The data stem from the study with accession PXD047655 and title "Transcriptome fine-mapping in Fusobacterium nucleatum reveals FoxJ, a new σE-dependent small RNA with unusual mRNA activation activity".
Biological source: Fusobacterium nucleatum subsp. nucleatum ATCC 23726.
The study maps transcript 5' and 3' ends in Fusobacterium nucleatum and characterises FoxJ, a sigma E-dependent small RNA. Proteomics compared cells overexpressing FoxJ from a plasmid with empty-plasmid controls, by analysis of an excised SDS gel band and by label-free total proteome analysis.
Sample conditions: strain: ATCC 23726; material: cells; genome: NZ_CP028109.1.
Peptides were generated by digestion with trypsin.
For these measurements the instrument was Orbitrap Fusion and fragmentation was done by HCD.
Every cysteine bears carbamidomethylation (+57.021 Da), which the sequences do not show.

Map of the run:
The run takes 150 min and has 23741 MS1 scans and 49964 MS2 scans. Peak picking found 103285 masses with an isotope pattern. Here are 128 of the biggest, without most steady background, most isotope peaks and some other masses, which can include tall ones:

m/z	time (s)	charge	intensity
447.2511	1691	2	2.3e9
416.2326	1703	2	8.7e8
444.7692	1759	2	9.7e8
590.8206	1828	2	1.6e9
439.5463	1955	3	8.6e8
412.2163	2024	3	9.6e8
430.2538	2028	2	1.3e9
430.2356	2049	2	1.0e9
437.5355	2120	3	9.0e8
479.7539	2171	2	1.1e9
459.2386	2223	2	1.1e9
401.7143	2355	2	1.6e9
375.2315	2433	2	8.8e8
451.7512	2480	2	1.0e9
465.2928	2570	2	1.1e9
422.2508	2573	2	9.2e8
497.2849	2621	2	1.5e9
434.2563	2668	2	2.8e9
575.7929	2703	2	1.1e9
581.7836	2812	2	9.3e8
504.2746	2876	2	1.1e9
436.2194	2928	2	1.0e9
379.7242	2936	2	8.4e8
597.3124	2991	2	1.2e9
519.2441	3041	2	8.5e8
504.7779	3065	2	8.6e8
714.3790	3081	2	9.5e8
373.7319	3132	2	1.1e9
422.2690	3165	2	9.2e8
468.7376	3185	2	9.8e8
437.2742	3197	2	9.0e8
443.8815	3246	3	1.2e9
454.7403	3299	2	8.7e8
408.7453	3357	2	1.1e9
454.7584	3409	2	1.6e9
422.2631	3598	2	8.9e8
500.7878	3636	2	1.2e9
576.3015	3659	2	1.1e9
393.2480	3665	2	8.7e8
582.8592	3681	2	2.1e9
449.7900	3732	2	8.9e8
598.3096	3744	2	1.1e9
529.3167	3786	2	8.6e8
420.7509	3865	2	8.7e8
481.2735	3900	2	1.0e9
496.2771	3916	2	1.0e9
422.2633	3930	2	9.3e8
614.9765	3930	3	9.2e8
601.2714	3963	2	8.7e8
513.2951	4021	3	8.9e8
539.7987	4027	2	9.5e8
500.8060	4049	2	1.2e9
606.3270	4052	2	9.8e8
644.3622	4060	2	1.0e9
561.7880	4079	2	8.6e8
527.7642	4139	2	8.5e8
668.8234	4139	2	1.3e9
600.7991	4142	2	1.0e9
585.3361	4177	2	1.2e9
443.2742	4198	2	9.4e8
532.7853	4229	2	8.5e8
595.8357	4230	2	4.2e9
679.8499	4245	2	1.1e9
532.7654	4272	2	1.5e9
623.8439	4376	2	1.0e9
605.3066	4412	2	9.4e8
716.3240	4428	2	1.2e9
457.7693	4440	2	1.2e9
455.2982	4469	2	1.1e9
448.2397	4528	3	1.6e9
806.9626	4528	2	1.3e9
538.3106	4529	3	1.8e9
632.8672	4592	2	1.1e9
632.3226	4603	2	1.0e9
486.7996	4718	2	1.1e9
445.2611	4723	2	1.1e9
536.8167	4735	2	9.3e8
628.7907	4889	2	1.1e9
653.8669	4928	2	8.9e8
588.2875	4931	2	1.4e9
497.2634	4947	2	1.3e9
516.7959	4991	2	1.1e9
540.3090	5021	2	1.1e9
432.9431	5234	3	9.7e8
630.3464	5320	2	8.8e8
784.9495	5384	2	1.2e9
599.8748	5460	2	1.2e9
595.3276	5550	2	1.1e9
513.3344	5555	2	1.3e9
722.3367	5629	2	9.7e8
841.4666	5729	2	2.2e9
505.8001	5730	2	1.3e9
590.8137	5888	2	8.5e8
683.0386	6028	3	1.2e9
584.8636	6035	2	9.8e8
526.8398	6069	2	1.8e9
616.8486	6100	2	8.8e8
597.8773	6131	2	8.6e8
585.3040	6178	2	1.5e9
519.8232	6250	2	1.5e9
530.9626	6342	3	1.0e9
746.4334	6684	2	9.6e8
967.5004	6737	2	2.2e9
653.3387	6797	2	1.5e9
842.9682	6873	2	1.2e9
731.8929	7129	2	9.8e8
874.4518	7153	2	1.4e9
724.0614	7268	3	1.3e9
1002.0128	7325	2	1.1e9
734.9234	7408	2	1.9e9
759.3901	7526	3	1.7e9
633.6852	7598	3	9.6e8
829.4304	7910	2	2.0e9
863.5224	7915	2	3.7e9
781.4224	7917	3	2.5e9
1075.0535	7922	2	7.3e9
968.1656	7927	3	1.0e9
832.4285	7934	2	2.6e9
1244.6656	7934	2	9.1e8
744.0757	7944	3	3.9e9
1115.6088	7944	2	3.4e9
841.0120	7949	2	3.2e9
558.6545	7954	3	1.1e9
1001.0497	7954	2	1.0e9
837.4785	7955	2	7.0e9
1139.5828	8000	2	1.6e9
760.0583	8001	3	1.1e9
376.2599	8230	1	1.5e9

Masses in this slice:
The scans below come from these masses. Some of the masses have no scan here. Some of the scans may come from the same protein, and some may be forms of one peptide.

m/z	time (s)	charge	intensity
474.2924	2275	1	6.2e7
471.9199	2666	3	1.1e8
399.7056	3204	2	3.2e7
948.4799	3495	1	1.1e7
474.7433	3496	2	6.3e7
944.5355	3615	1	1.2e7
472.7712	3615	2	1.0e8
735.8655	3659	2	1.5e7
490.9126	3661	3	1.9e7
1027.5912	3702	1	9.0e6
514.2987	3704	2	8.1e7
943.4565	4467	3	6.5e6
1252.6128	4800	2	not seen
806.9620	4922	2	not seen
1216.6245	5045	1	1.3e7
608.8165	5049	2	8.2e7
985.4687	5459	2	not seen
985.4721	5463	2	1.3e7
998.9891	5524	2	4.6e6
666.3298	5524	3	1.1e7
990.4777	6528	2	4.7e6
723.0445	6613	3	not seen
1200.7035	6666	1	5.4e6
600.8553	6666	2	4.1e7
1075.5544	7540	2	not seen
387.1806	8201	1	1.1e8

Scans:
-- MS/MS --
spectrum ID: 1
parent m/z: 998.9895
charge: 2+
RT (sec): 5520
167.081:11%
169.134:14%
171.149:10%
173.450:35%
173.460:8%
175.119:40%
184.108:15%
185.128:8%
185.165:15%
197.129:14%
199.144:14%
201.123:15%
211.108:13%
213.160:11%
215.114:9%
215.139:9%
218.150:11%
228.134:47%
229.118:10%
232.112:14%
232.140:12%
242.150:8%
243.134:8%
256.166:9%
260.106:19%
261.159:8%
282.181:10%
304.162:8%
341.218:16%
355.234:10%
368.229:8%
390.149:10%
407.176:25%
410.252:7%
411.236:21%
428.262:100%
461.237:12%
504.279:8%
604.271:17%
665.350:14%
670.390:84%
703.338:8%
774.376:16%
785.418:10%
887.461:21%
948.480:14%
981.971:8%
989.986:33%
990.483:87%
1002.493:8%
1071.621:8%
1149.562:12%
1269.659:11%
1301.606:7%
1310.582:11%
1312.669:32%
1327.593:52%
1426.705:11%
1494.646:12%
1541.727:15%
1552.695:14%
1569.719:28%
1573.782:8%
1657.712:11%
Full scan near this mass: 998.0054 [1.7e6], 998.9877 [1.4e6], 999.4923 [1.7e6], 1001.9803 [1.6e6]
Peak identities: 175.119 y1 +R, 232.140 y2 +G, 428.262 y4 +PV, 670.390 y6 +LE, 785.418 y7 +D, 948.480 y8 +Y, 665.350 y11++ +PQR, 260.106 b2 +QM, 407.176 b3 +F, 1327.593 b10, 1569.719 b12 +LE, 215.114 y2-NH3, 410.252 y4-H2O, 411.236 y4-NH3, 1312.669 y11-NH3, 1426.705 y12-NH3, 1573.782 y13-NH3, 390.149 b3-NH3, 1552.695 b12-NH3, 232.112 a2, 1541.727 a12, 989.986 precursor-H2O++, 990.483 precursor-NH3++, 169.134 internal PV-CO, 197.129 internal PV, 201.123 internal DL-CO, 215.139 internal LE-CO, 229.118 internal DL, 243.134 internal LE
Ranking: {"QMFFNPQRYDLEPVGR": 0.99}
Source protein: DNA-directed RNA polymerase subunit beta (rpoB, Q8RHI6)

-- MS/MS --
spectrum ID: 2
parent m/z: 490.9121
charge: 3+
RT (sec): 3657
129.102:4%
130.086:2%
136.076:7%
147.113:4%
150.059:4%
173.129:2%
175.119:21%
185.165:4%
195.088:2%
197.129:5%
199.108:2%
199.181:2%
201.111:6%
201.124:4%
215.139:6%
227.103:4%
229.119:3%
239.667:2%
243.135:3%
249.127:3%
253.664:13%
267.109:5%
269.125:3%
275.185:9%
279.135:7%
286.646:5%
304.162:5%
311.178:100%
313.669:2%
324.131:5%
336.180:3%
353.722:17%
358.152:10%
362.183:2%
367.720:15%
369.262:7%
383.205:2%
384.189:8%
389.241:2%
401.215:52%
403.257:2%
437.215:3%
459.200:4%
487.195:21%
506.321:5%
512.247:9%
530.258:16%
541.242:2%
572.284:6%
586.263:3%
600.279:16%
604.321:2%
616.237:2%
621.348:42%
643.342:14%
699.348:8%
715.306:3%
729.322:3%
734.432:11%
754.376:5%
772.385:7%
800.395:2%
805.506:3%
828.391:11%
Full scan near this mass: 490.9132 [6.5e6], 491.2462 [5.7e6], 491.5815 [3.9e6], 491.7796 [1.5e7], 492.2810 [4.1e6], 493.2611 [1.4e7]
Peak identities: 175.119 y1 +R, 304.162 y2 +E, 401.215 y3 +P, 201.111 y3++, 530.258 y4 +E, 643.342 y5 +I, 772.385 y6 +E, 358.152 b3 +YGH, 487.195 b4 +E, 600.279 b5 +I, 699.348 b6 +V, 828.391 b7 +E, 383.205 y3-H2O, 384.189 y3-NH3, 512.247 y4-H2O, 754.376 y6-H2O, 459.200 a4, 572.284 a5, 800.395 a7, 324.131 internal GHE, 437.215 internal GHEI, 136.076 imm. Y
Ranking: {"YGHEIVEIEPER": 0.99}
Source protein: DNA-directed RNA polymerase subunit beta (rpoB, Q8RHI6)

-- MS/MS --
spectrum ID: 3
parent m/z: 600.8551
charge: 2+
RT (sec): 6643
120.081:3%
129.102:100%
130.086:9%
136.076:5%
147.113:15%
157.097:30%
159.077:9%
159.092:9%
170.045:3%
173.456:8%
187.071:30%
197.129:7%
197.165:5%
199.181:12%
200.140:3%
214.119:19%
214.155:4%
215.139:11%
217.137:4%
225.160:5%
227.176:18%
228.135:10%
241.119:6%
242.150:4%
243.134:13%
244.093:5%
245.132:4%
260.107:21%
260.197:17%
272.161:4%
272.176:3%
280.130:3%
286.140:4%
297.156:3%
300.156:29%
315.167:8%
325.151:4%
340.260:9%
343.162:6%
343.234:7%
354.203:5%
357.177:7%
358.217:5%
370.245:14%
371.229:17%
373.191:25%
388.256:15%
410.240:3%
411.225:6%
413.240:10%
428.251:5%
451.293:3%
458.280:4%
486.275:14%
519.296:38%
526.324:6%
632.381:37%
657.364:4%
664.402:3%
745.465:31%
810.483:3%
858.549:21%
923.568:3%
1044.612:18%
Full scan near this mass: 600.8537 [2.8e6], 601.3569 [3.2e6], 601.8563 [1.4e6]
Peak identities: 147.113 y1 +K, 260.197 y2 +I, 388.256 y3 +Q, 519.296 y4 +M, 632.381 y5 +L, 745.465 y6 +L, 858.549 y7 +L, 1044.612 y9 +GE, 157.097 b2 +GV, 214.119 b3 +G, 343.162 b4 +E, 130.086 y1-NH3, 370.245 y3-H2O, 371.229 y3-NH3, 325.151 b4-H2O, 664.402 b7-H2O, 129.102 a2, 315.167 a4, 159.077 internal GE-CO, 187.071 internal GE, 199.181 internal LL-CO, 214.155 internal QI-CO, 215.139 internal EL-CO, 217.137 internal LM-CO, 227.176 internal LL, 242.150 internal QI, 243.134 internal EL, 245.132 internal LM, 260.107 internal MQ, 286.140 internal VGE, 300.156 internal GEL, 340.260 internal LLL, 358.217 internal LLM, 373.191 internal LMQ, 413.240 internal GELL, 486.275 internal LLMQ
Ranking: {"GVGELLLMQIK": 0.99}
Source protein: DNA-directed RNA polymerase subunit beta (rpoB, Q8RHI6)

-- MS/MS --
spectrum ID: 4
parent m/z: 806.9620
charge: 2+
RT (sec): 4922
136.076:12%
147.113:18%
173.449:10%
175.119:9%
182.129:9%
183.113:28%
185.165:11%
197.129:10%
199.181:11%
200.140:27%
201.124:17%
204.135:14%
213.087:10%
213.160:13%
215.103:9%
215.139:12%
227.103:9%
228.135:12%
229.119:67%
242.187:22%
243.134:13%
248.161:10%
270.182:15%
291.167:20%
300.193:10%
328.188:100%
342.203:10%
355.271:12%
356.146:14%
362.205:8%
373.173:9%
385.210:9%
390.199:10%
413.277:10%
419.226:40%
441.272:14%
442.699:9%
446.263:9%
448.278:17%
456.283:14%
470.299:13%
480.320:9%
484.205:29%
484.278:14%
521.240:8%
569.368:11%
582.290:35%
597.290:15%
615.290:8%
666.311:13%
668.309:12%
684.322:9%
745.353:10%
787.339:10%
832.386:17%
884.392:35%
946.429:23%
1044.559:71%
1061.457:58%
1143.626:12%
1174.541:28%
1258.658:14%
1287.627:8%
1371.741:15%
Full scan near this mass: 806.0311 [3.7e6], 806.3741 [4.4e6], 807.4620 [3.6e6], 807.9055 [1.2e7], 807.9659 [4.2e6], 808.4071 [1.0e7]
Peak identities: 147.113 y1 +K, 248.161 y2 +T, 448.278 y4 +SL, 1044.559 y9, 1143.626 y10 +V, 1258.658 y11 +D, 1371.741 y12 +L, 242.187 b2 +LK, 355.271 b3 +L, 470.299 b4 +D, 569.368 b5 +V
Ranking: {"LKLDVPEEQISLTK": 0.99}
Source protein: DNA-directed RNA polymerase subunit beta (rpoB, Q8RHI6)
Probably co-isolated: IDVLINNSYYGASGK, 2+, precursor 807.41. Ions: 204.135 y2, 229.119 b2, 291.167 y3, 328.188 b3, 362.205 y4, 419.226 y5, 441.272 b4, 582.290 y6, 745.353 y7, 832.386 y8, 946.429 y9

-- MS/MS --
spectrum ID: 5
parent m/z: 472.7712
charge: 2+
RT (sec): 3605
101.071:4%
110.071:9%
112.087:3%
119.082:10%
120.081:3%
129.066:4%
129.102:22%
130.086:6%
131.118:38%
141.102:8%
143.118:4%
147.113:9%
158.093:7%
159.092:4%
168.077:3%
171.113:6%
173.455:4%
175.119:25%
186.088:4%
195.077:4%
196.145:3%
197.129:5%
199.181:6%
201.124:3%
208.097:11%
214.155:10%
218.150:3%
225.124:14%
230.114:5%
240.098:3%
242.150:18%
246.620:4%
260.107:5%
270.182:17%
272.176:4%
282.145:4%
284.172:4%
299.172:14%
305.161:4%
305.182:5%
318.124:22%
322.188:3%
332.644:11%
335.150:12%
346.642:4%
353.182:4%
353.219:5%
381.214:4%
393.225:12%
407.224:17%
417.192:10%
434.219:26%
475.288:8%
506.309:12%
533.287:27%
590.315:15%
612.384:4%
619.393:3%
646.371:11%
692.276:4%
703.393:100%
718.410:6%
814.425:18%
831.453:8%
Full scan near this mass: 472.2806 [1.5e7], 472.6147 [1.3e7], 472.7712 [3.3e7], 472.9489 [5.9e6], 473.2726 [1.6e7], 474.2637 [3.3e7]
Peak identities: 175.119 y1 +R, 335.150 y2 +C, 434.219 y3 +V, 533.287 y4 +V, 646.371 y5 +L, 703.393 y6 +G, 831.453 y7 +Q, 242.150 b2 +LQ, 299.172 b3 +G, 158.093 y1-NH3, 318.124 y2-NH3, 417.192 y3-NH3, 814.425 y7-NH3, 225.124 b2-NH3, 282.145 b3-NH3, 214.155 a2, 143.118 internal GL-CO, 171.113 internal GL, 186.088 internal QG, 260.107 internal VC, 270.182 internal GLV, 101.071 imm. Q, 112.087 imm. R-NH3
Ranking: {"LQGLVVCR": 0.99}
Source protein: DNA-directed RNA polymerase subunit beta (rpoB, Q8RHI6)

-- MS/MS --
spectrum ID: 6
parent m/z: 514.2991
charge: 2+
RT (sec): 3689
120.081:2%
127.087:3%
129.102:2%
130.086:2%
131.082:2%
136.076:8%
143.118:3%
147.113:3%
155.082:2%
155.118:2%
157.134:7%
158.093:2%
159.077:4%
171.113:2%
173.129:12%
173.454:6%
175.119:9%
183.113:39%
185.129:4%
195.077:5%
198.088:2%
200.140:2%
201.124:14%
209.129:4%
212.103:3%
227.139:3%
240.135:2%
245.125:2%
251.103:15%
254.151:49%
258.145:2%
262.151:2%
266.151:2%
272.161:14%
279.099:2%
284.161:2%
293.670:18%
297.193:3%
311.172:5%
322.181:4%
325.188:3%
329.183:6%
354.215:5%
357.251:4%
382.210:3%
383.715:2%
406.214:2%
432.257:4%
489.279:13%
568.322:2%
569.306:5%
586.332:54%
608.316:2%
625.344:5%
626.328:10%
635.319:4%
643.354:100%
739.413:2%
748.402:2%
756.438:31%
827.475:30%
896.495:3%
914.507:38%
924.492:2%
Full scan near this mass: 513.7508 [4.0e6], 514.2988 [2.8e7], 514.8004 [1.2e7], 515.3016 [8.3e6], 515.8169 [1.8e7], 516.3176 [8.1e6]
Peak identities: 175.119 y1 +R, 262.151 y2 +S, 432.257 y4 +GL, 489.279 y5 +G, 586.332 y6 +P, 293.670 y6++, 643.354 y7 +G, 322.181 y7++, 756.438 y8 +L, 827.475 y9 +A, 914.507 y10 +S, 201.124 b2 +IS, 272.161 b3 +A, 158.093 y1-NH3, 245.125 y2-NH3, 568.322 y6-H2O, 569.306 y6-NH3, 625.344 y7-H2O, 626.328 y7-NH3, 739.413 y8-NH3, 896.495 y10-H2O, 183.113 b2-H2O, 254.151 b3-H2O, 173.129 a2, 127.087 internal GP-CO, 131.082 internal SA-CO, 143.118 internal LG-CO, 155.082 internal GP, 157.134 internal AL-CO, 159.077 internal SA, 171.113 internal LG, 185.129 internal AL, 212.103 internal GPG, 240.135 internal GLS-H2O, 258.145 internal GLS, 325.188 internal LGPG, 329.183 internal SALG
Ranking: {"ISALGPGGLSR": 0.99}
Source protein: DNA-directed RNA polymerase subunit beta (rpoB, Q8RHI6)

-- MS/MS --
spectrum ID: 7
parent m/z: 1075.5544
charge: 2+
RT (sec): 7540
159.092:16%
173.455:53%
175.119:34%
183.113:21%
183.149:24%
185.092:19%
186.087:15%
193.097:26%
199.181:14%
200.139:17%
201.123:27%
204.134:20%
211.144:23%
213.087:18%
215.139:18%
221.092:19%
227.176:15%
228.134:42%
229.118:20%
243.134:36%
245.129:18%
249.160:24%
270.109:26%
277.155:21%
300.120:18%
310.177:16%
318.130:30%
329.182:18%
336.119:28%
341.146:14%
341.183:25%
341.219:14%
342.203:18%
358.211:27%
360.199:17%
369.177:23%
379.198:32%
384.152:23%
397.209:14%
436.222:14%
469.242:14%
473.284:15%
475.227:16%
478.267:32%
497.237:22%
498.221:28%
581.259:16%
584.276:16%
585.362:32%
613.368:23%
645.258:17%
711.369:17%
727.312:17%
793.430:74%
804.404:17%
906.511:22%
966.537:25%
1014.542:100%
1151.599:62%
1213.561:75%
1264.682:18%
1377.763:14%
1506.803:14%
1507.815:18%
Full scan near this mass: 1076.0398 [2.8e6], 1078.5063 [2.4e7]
Peak identities: 175.119 y1 +R, 360.199 y3 +AN, 475.227 y4 +D, 727.312 y6 +HD, 1213.561 y10, 310.177 b3 +(pyro)-QVV, 397.209 b4 +S, 711.369 b8, 193.097 b2-H2O, 379.198 b4-H2O, 478.267 b5-H2O, 183.113 a2
Ranking: {"(pyro)-QVVSVSAGLIPFLEHDDANR": 0.90}
Source protein: DNA-directed RNA polymerase subunit beta (rpoB, Q8RHI6)

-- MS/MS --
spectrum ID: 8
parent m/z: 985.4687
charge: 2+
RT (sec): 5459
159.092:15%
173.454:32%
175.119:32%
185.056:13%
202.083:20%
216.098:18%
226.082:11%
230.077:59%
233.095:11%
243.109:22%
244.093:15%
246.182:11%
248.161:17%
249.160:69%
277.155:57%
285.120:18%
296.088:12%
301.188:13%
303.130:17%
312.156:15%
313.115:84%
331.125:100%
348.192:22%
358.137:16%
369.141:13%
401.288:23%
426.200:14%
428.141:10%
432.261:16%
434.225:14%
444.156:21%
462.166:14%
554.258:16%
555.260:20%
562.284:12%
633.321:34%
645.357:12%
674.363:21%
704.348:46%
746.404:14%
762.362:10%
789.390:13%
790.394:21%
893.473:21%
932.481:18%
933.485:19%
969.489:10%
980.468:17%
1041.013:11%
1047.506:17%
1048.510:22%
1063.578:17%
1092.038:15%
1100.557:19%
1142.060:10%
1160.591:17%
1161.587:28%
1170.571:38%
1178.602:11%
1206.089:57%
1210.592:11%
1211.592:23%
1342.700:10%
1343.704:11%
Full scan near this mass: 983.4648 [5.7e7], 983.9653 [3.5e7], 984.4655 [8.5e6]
Peak identities: 248.161 y2 +TK, 434.225 y4 +AD, 562.284 y5 +Q, 633.321 y6 +A, 746.404 y7 +I, 893.473 y8 +F, 1063.578 y10 +GL, 1178.602 y11 +D, 277.155 b2 +YL, 348.192 b3 +A, 1160.591 y11-H2O, 1161.587 y11-NH3, 249.160 a2
Ranking: {"YLAADEEDGLFIAQADTK": 0.90}
Source protein: DNA-directed RNA polymerase subunit beta (rpoB, Q8RHI6)

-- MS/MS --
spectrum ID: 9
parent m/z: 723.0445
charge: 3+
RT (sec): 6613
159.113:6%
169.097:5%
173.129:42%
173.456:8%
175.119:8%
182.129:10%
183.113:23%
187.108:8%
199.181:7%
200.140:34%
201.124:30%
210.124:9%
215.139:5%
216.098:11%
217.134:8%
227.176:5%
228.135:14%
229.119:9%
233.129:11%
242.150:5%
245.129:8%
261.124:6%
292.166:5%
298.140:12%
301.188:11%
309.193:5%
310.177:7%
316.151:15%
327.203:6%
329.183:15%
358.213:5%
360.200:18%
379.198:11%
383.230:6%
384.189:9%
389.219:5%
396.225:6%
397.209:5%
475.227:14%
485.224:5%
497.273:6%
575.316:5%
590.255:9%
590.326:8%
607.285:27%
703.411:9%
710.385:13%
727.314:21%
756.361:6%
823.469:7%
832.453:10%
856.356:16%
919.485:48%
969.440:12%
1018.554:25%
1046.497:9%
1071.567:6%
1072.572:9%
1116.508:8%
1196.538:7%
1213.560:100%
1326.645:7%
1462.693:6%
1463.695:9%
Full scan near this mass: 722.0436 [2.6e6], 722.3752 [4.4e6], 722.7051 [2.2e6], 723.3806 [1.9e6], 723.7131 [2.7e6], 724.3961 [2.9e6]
Compared with scan 7, the neutral mass is about 17.02 Da heavier. Shared peaks include that scan's y1, y3, y4, y6 and y10. Shifted by that mass: scan 7's b3 to 327.203.
Peak identities: 175.119 y1 +R, 360.200 y3 +AN, 475.227 y4 +D, 590.255 y5 +D, 727.314 y6 +H, 856.356 y7 +E, 969.440 y8 +L, 485.224 y8++, 1116.508 y9 +F, 1213.560 y10 +P, 607.285 y10++, 1326.645 y11 +I, 228.135 b2 +QV, 327.203 b3 +V, 1196.538 y10-NH3, 210.124 b2-H2O, 309.193 b3-H2O, 310.177 b3-NH3, 396.225 b4-H2O, 397.209 b4-NH3, 710.385 b8-H2O, 823.469 b9-H2O, 200.140 a2, 159.113 internal VS-CO, 169.097 internal VS-H2O, 187.108 internal VS, 199.181 internal LI-CO, 216.098 internal SAG, 217.134 internal PF-CO, 227.176 internal LI, 242.150 internal AGL, 245.129 internal PF, 329.183 internal SAGL, 358.213 internal IPF
Ranking: {"QVVSVSAGLIPFLEHDDANR": 0.99}
Source protein: DNA-directed RNA polymerase subunit beta (rpoB, Q8RHI6)

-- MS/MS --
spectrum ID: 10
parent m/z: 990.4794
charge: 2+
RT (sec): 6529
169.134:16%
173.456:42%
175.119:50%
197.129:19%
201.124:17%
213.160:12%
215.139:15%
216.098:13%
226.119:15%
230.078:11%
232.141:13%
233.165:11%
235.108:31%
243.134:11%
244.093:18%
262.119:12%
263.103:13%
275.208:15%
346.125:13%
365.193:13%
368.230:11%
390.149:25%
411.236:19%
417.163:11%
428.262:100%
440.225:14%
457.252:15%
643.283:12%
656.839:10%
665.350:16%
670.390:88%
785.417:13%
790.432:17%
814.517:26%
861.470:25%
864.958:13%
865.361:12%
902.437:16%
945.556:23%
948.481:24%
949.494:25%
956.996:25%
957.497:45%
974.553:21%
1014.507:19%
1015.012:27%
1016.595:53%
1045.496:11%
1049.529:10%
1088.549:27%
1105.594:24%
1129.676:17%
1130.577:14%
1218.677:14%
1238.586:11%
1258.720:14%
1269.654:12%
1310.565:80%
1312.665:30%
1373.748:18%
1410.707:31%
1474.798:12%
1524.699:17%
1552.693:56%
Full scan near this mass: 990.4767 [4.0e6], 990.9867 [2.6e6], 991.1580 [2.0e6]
Compared with scan 1, this peptide measures about 17.02 Da lighter. Recurring here: scan 1's y1, y2, y4, y6, y7, y8 and y11++. Shifted by that mass: scan 1's b3 to 390.149, b10 to 1310.565, b12 to 1552.693.
Peak identities: 175.119 y1 +R, 232.141 y2 +G, 428.262 y4 +PV, 670.390 y6 +LE, 785.417 y7 +D, 948.481 y8 +Y, 665.350 y11++ +PQR, 390.149 b3 +(pyro)-QMF, 1310.565 b10, 1552.693 b12 +LE, 411.236 y4-NH3, 1312.665 y11-NH3, 656.839 y11-NH3++, 1524.699 a12
Ranking: {"(pyro)-QMFFNPQRYDLEPVGR": 0.99}
Source protein: DNA-directed RNA polymerase subunit beta (rpoB, Q8RHI6)
Probably co-isolated: DFNETDEIAMGIEIVKR, 2+, precursor 990.49. Ions: 263.103 b2, 814.517 y7, 945.556 y8, 1016.595 y9, 1129.676 y10, 1258.720 y11, 1373.748 y12, 1474.798 y13

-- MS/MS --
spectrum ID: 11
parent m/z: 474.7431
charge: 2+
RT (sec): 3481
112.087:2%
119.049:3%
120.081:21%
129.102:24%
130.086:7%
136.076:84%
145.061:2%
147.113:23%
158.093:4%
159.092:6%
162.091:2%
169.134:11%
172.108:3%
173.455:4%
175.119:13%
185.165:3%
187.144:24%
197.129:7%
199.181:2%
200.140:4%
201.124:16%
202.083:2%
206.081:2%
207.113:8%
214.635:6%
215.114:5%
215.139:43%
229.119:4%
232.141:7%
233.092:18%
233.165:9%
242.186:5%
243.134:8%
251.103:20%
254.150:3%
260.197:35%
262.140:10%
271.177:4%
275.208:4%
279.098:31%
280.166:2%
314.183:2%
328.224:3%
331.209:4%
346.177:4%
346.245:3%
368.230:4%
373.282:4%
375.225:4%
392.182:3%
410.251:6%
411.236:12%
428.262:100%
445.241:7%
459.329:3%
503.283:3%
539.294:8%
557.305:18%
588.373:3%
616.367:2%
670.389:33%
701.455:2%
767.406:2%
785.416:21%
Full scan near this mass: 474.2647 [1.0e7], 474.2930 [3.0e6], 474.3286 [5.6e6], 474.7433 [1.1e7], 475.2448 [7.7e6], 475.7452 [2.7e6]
Against scan 1, the neutral mass is about 1048.49 Da lighter. The peaks in common include scan 1's y1, y2, y4, y6 and y7. Moved by the same mass: that scan's b10 to 279.098 (b2 here).
Peak identities: 175.119 y1 +R, 232.141 y2 +G, 331.209 y3 +V, 428.262 y4 +P, 214.635 y4++, 557.305 y5 +E, 670.389 y6 +L, 785.416 y7 +D, 279.098 b2 +YD, 392.182 b3 +L, 158.093 y1-NH3, 215.114 y2-NH3, 314.183 y3-NH3, 410.251 y4-H2O, 411.236 y4-NH3, 539.294 y5-H2O, 767.406 y7-H2O, 251.103 a2, 169.134 internal PV-CO, 197.129 internal PV, 201.124 internal DL-CO, 215.139 internal LE-CO, 229.119 internal DL, 243.134 internal LE, 254.150 internal PVG, 112.087 imm. R-NH3, 136.076 imm. Y
Ranking: {"YDLEPVGR": 0.99}
Source protein: DNA-directed RNA polymerase subunit beta (rpoB, Q8RHI6)
Probably co-isolated: IFSGNSNLELAKK, 3+, precursor 474.26. Ions: 147.113 y1, 275.208 y2, 346.245 y3, 459.329 y4, 588.373 y5, 701.455 y6

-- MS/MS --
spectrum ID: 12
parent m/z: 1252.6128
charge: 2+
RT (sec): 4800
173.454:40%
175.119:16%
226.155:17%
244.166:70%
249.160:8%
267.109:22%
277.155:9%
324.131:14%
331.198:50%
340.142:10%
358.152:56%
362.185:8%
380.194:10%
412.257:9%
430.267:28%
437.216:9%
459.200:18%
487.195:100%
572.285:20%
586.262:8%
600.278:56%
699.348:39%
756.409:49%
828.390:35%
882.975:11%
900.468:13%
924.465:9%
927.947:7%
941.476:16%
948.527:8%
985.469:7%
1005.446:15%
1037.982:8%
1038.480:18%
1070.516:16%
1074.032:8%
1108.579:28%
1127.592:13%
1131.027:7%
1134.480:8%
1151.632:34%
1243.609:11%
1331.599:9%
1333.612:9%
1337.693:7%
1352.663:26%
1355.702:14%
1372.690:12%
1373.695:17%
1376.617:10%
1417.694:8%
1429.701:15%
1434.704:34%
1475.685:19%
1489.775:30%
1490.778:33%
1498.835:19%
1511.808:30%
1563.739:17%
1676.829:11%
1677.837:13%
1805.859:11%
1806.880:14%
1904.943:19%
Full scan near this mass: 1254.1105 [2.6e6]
Against scan 2, the neutral mass is about 1033.50 Da heavier. Recurring here: scan 2's b3, b4, b5, b6 and b7. Moved by the same mass: scan 2's y3 to 1434.704 (y12 here), y4 to 1563.739 (y13 here), y5 to 1676.829 (y14 here).
Peak identities: 244.166 y2 +PK, 331.198 y3 +S, 430.267 y4 +V, 1434.704 y12, 1563.739 y13 +E, 1676.829 y14 +I, 1904.943 y16 +VE, 1074.032 y18++ +EI, 358.152 b3 +YGH, 487.195 b4 +E, 600.278 b5 +I, 699.348 b6 +V, 828.390 b7 +E, 941.476 b8 +I, 1070.516 b9 +E, 1037.982 b17++, 1131.027 b19++ +VS, 226.155 y2-H2O, 412.257 y4-H2O, 340.142 b3-H2O, 459.200 a4, 572.285 a5, 1243.609 precursor-H2O++, 267.109 internal HE, 324.131 internal GHE, 362.185 internal HEI-H2O, 380.194 internal HEI, 437.216 internal GHEI, 1038.480 b17++ M+1, 1677.837 y14 M+1
Ranking: {"YGHEIVEIEPERVNYMDVSPK": 0.99}
Source protein: DNA-directed RNA polymerase subunit beta (rpoB, Q8RHI6)

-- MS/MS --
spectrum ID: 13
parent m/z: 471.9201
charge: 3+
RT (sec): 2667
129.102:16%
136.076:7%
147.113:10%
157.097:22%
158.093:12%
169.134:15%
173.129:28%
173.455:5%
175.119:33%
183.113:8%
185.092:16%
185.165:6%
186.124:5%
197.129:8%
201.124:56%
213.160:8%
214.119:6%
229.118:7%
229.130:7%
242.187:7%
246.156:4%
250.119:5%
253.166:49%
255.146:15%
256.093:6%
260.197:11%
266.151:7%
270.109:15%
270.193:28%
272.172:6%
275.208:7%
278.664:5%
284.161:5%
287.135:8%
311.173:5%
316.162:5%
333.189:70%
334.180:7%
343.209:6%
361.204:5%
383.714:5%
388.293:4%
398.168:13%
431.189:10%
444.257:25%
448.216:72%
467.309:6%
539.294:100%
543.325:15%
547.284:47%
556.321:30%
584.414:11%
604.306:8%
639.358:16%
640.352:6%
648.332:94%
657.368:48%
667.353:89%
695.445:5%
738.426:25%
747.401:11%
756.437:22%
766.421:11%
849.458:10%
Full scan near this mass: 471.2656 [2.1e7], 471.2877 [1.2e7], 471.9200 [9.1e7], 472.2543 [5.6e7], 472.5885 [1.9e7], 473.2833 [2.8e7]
Peak identities: 175.119 y1 +R, 246.156 y2 +A, 333.189 y3 +S, 448.216 y4 +D, 547.284 y5 +V, 648.332 y6 +T, 747.401 y7 +V, 270.193 b2 +LR, 539.294 b5 +PGD, 667.353 b6 +Q, 334.180 b6++, 766.421 b7 +V, 383.714 b7++, 158.093 y1-NH3, 229.130 y2-NH3, 316.162 y3-NH3, 431.189 y4-NH3, 253.166 b2-NH3, 849.458 b8-H2O, 639.358 a6, 738.426 a7, 173.129 internal VT-CO, 183.113 internal VT-H2O, 201.124 internal VT, 270.109 internal PGD, 398.168 internal PGDQ
Ranking: {"LRPGDQVTVDSAR": 0.99}
Source protein: DNA-directed RNA polymerase subunit beta (rpoB, Q8RHI6)
Probably co-isolated: SPVNVTAPR, 2+, precursor 470.76. Ions: 185.092 b2, 272.172 y2, 284.161 b3, 343.209 y3, 444.257 y4, 543.325 y5, 657.368 y6, 756.437 y7

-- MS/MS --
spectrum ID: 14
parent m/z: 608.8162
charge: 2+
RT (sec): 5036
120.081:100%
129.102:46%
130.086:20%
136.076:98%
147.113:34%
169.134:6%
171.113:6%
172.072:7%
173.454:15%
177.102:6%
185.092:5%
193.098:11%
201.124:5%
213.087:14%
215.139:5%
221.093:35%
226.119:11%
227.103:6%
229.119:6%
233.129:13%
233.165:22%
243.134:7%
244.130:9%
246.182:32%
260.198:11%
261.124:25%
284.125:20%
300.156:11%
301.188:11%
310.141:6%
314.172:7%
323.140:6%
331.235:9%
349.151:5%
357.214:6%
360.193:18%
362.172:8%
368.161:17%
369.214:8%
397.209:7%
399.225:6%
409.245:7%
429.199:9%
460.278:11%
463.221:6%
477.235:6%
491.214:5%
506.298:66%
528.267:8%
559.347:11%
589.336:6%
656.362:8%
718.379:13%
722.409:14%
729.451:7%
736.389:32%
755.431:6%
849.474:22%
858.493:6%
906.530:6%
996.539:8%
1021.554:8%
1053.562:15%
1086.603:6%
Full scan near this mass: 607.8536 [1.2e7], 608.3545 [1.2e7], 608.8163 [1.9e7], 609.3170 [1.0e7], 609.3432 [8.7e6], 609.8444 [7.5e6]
Peak identities: 147.113 y1 +K, 246.182 y2 +V, 409.245 y3 +Y, 506.298 y4 +P, 736.389 y6 +ET, 849.474 y7 +I, 996.539 y8 +F, 1053.562 y9 +G, 221.093 b2 +YG, 368.161 b3 +F, 129.102 y1-H2O, 130.086 y1-NH3, 589.336 y5-H2O, 718.379 y6-H2O, 193.098 a2, 215.139 internal IE-CO, 233.129 internal PY-CO, 243.134 internal IE, 261.124 internal PY, 360.193 internal PYV, 362.172 internal TPY, 491.214 internal ETPY, 120.081 imm. F, 136.076 imm. Y
Ranking: {"YGFIETPYVK": 0.99}
Source protein: DNA-directed RNA polymerase subunit beta (rpoB, Q8RHI6)
Probably co-isolated: KDIEAVVEALK, 2+, precursor 607.85. Ions: 244.130 b2, 260.198 y2, 331.235 y3, 357.214 b3, 460.278 y4, 559.347 y5, 656.362 b6, 729.451 y7, 755.431 b7, 858.493 y8, 1086.603 y10

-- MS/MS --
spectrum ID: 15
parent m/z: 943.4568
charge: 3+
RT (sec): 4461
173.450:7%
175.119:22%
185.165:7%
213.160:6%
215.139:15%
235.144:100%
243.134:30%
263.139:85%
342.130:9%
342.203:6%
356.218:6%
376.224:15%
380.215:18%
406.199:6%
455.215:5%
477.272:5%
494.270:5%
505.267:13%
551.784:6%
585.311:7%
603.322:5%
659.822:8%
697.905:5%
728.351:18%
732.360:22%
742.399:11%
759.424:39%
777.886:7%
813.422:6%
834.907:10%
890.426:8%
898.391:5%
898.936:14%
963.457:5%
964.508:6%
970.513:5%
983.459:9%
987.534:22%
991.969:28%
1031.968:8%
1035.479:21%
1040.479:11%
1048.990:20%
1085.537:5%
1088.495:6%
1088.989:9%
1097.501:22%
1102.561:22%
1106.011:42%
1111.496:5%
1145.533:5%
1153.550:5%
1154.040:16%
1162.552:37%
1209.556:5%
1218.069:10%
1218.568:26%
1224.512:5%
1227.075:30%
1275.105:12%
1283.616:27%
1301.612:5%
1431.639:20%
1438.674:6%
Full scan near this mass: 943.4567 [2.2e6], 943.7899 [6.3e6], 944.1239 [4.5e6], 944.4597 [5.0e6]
Peak identities: 175.119 y1 +R, 759.424 y6, 380.215 y6++, 987.534 y8 +ID, 494.270 y8++, 1102.561 y9 +D, 551.784 y9++, 659.822 y11++ +TD, 728.351 y12++ +H, 777.886 y13++ +V, 834.907 y14++ +N, 898.936 y15++ +Q, 963.457 y16++ +E, 991.969 y17++ +G, 1048.990 y18++ +N, 1106.011 y19++ +N, 1162.552 y20++ +L, 1227.075 y21++ +E, 1283.616 y22++ +I, 263.139 b2 +YV, 376.224 b3 +I, 505.267 b4 +E, 1035.479 b18++, 742.399 y6-NH3, 970.513 y8-NH3, 1085.537 y9-NH3, 1301.612 y11-NH3, 1438.674 y12-NH3, 890.426 y15-NH3++, 983.459 y17-NH3++, 1040.479 y18-NH3++, 1097.501 y19-NH3++, 1153.550 y20-H2O++, 1154.040 y20-NH3++, 1218.069 y21-H2O++, 1218.568 y21-NH3++, 1275.105 y22-NH3++, 235.144 a2, 477.272 a4, 185.165 internal VI-CO, 213.160 internal VI, 215.139 internal IE-CO, 243.134 internal IE, 342.203 internal VIE, 356.218 internal IEL
Ranking: {"YVIELNNGEQNVHTDDIDNLSNRR": 0.99}
Source protein: DNA-directed RNA polymerase subunit beta (rpoB, Q8RHI6)

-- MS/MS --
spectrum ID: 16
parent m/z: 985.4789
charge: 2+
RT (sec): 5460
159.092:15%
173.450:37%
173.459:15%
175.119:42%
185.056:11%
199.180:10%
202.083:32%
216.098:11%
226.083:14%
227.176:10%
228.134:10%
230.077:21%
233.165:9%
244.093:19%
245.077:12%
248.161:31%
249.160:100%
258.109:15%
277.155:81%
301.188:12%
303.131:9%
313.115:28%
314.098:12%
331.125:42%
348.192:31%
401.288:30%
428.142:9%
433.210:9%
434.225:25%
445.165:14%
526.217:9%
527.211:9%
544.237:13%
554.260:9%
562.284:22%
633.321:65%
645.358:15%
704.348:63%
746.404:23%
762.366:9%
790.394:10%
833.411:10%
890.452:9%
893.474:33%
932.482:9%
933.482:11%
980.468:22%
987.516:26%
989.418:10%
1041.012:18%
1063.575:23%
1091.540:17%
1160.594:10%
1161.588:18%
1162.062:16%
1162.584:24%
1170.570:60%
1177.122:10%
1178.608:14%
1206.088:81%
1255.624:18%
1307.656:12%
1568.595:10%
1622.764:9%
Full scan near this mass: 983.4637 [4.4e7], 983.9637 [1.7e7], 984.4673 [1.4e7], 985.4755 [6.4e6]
Same precursor as scan 8 and at about the same time. The peaks in common include that scan's y2, y4, y5, y6, y7, y8, y10 and y11.
Peak identities: 248.161 y2 +TK, 434.225 y4 +AD, 562.284 y5 +Q, 633.321 y6 +A, 746.404 y7 +I, 893.474 y8 +F, 1063.575 y10 +GL, 1178.608 y11 +D, 1307.656 y12 +E, 1622.764 y15 +ADE, 277.155 b2 +YL, 348.192 b3 +A, 1160.594 y11-H2O, 1161.588 y11-NH3, 249.160 a2, 258.109 internal AAD, 433.210 internal DGLF, 1162.584 y11-NH3 M+1
Ranking: {"YLAADEEDGLFIAQADTK": 0.99}
Source protein: DNA-directed RNA polymerase subunit beta (rpoB, Q8RHI6)

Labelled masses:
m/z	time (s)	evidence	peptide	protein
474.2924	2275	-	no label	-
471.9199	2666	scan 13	LRPGDQVTVDSAR	rpoB
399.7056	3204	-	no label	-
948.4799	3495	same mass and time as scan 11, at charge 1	YDLEPVGR	rpoB
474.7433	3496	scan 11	YDLEPVGR	rpoB
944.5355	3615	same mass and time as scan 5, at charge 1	LQGLVVCR	rpoB
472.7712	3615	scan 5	LQGLVVCR	rpoB
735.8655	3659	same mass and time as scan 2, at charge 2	YGHEIVEIEPER	rpoB
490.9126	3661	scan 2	YGHEIVEIEPER	rpoB
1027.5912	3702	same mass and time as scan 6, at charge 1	ISALGPGGLSR	rpoB
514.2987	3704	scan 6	ISALGPGGLSR	rpoB
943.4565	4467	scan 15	YVIELNNGEQNVHTDDIDNLSNRR	rpoB
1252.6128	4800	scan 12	YGHEIVEIEPERVNYMDVSPK	rpoB
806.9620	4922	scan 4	LKLDVPEEQISLTK	rpoB
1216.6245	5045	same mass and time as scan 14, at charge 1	YGFIETPYVK	rpoB
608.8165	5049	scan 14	YGFIETPYVK	rpoB
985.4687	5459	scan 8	YLAADEEDGLFIAQADTK	rpoB
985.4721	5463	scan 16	YLAADEEDGLFIAQADTK	rpoB
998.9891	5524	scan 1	QMFFNPQRYDLEPVGR	rpoB
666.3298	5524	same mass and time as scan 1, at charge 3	QMFFNPQRYDLEPVGR	rpoB
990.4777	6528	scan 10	(pyro)-QMFFNPQRYDLEPVGR	rpoB
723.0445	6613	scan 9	QVVSVSAGLIPFLEHDDANR	rpoB
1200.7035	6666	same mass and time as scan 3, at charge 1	GVGELLLMQIK	rpoB
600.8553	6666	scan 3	GVGELLLMQIK	rpoB
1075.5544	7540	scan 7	(pyro)-QVVSVSAGLIPFLEHDDANR	rpoB
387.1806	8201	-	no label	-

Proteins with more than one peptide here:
- Scans 1, 2, 3, 4, 5, 6, 7, 8, 9, 10, 11, 12, 13, 14, 15 and 16: 13 peptides of DNA-directed RNA polymerase subunit beta (rpoB, Q8RHI6). These scans cover residues 326-338, 343-358, 365-378, 387-410, 413-423, 488-498, 542-551, 564-581 and 588-636 of its 1184 residues.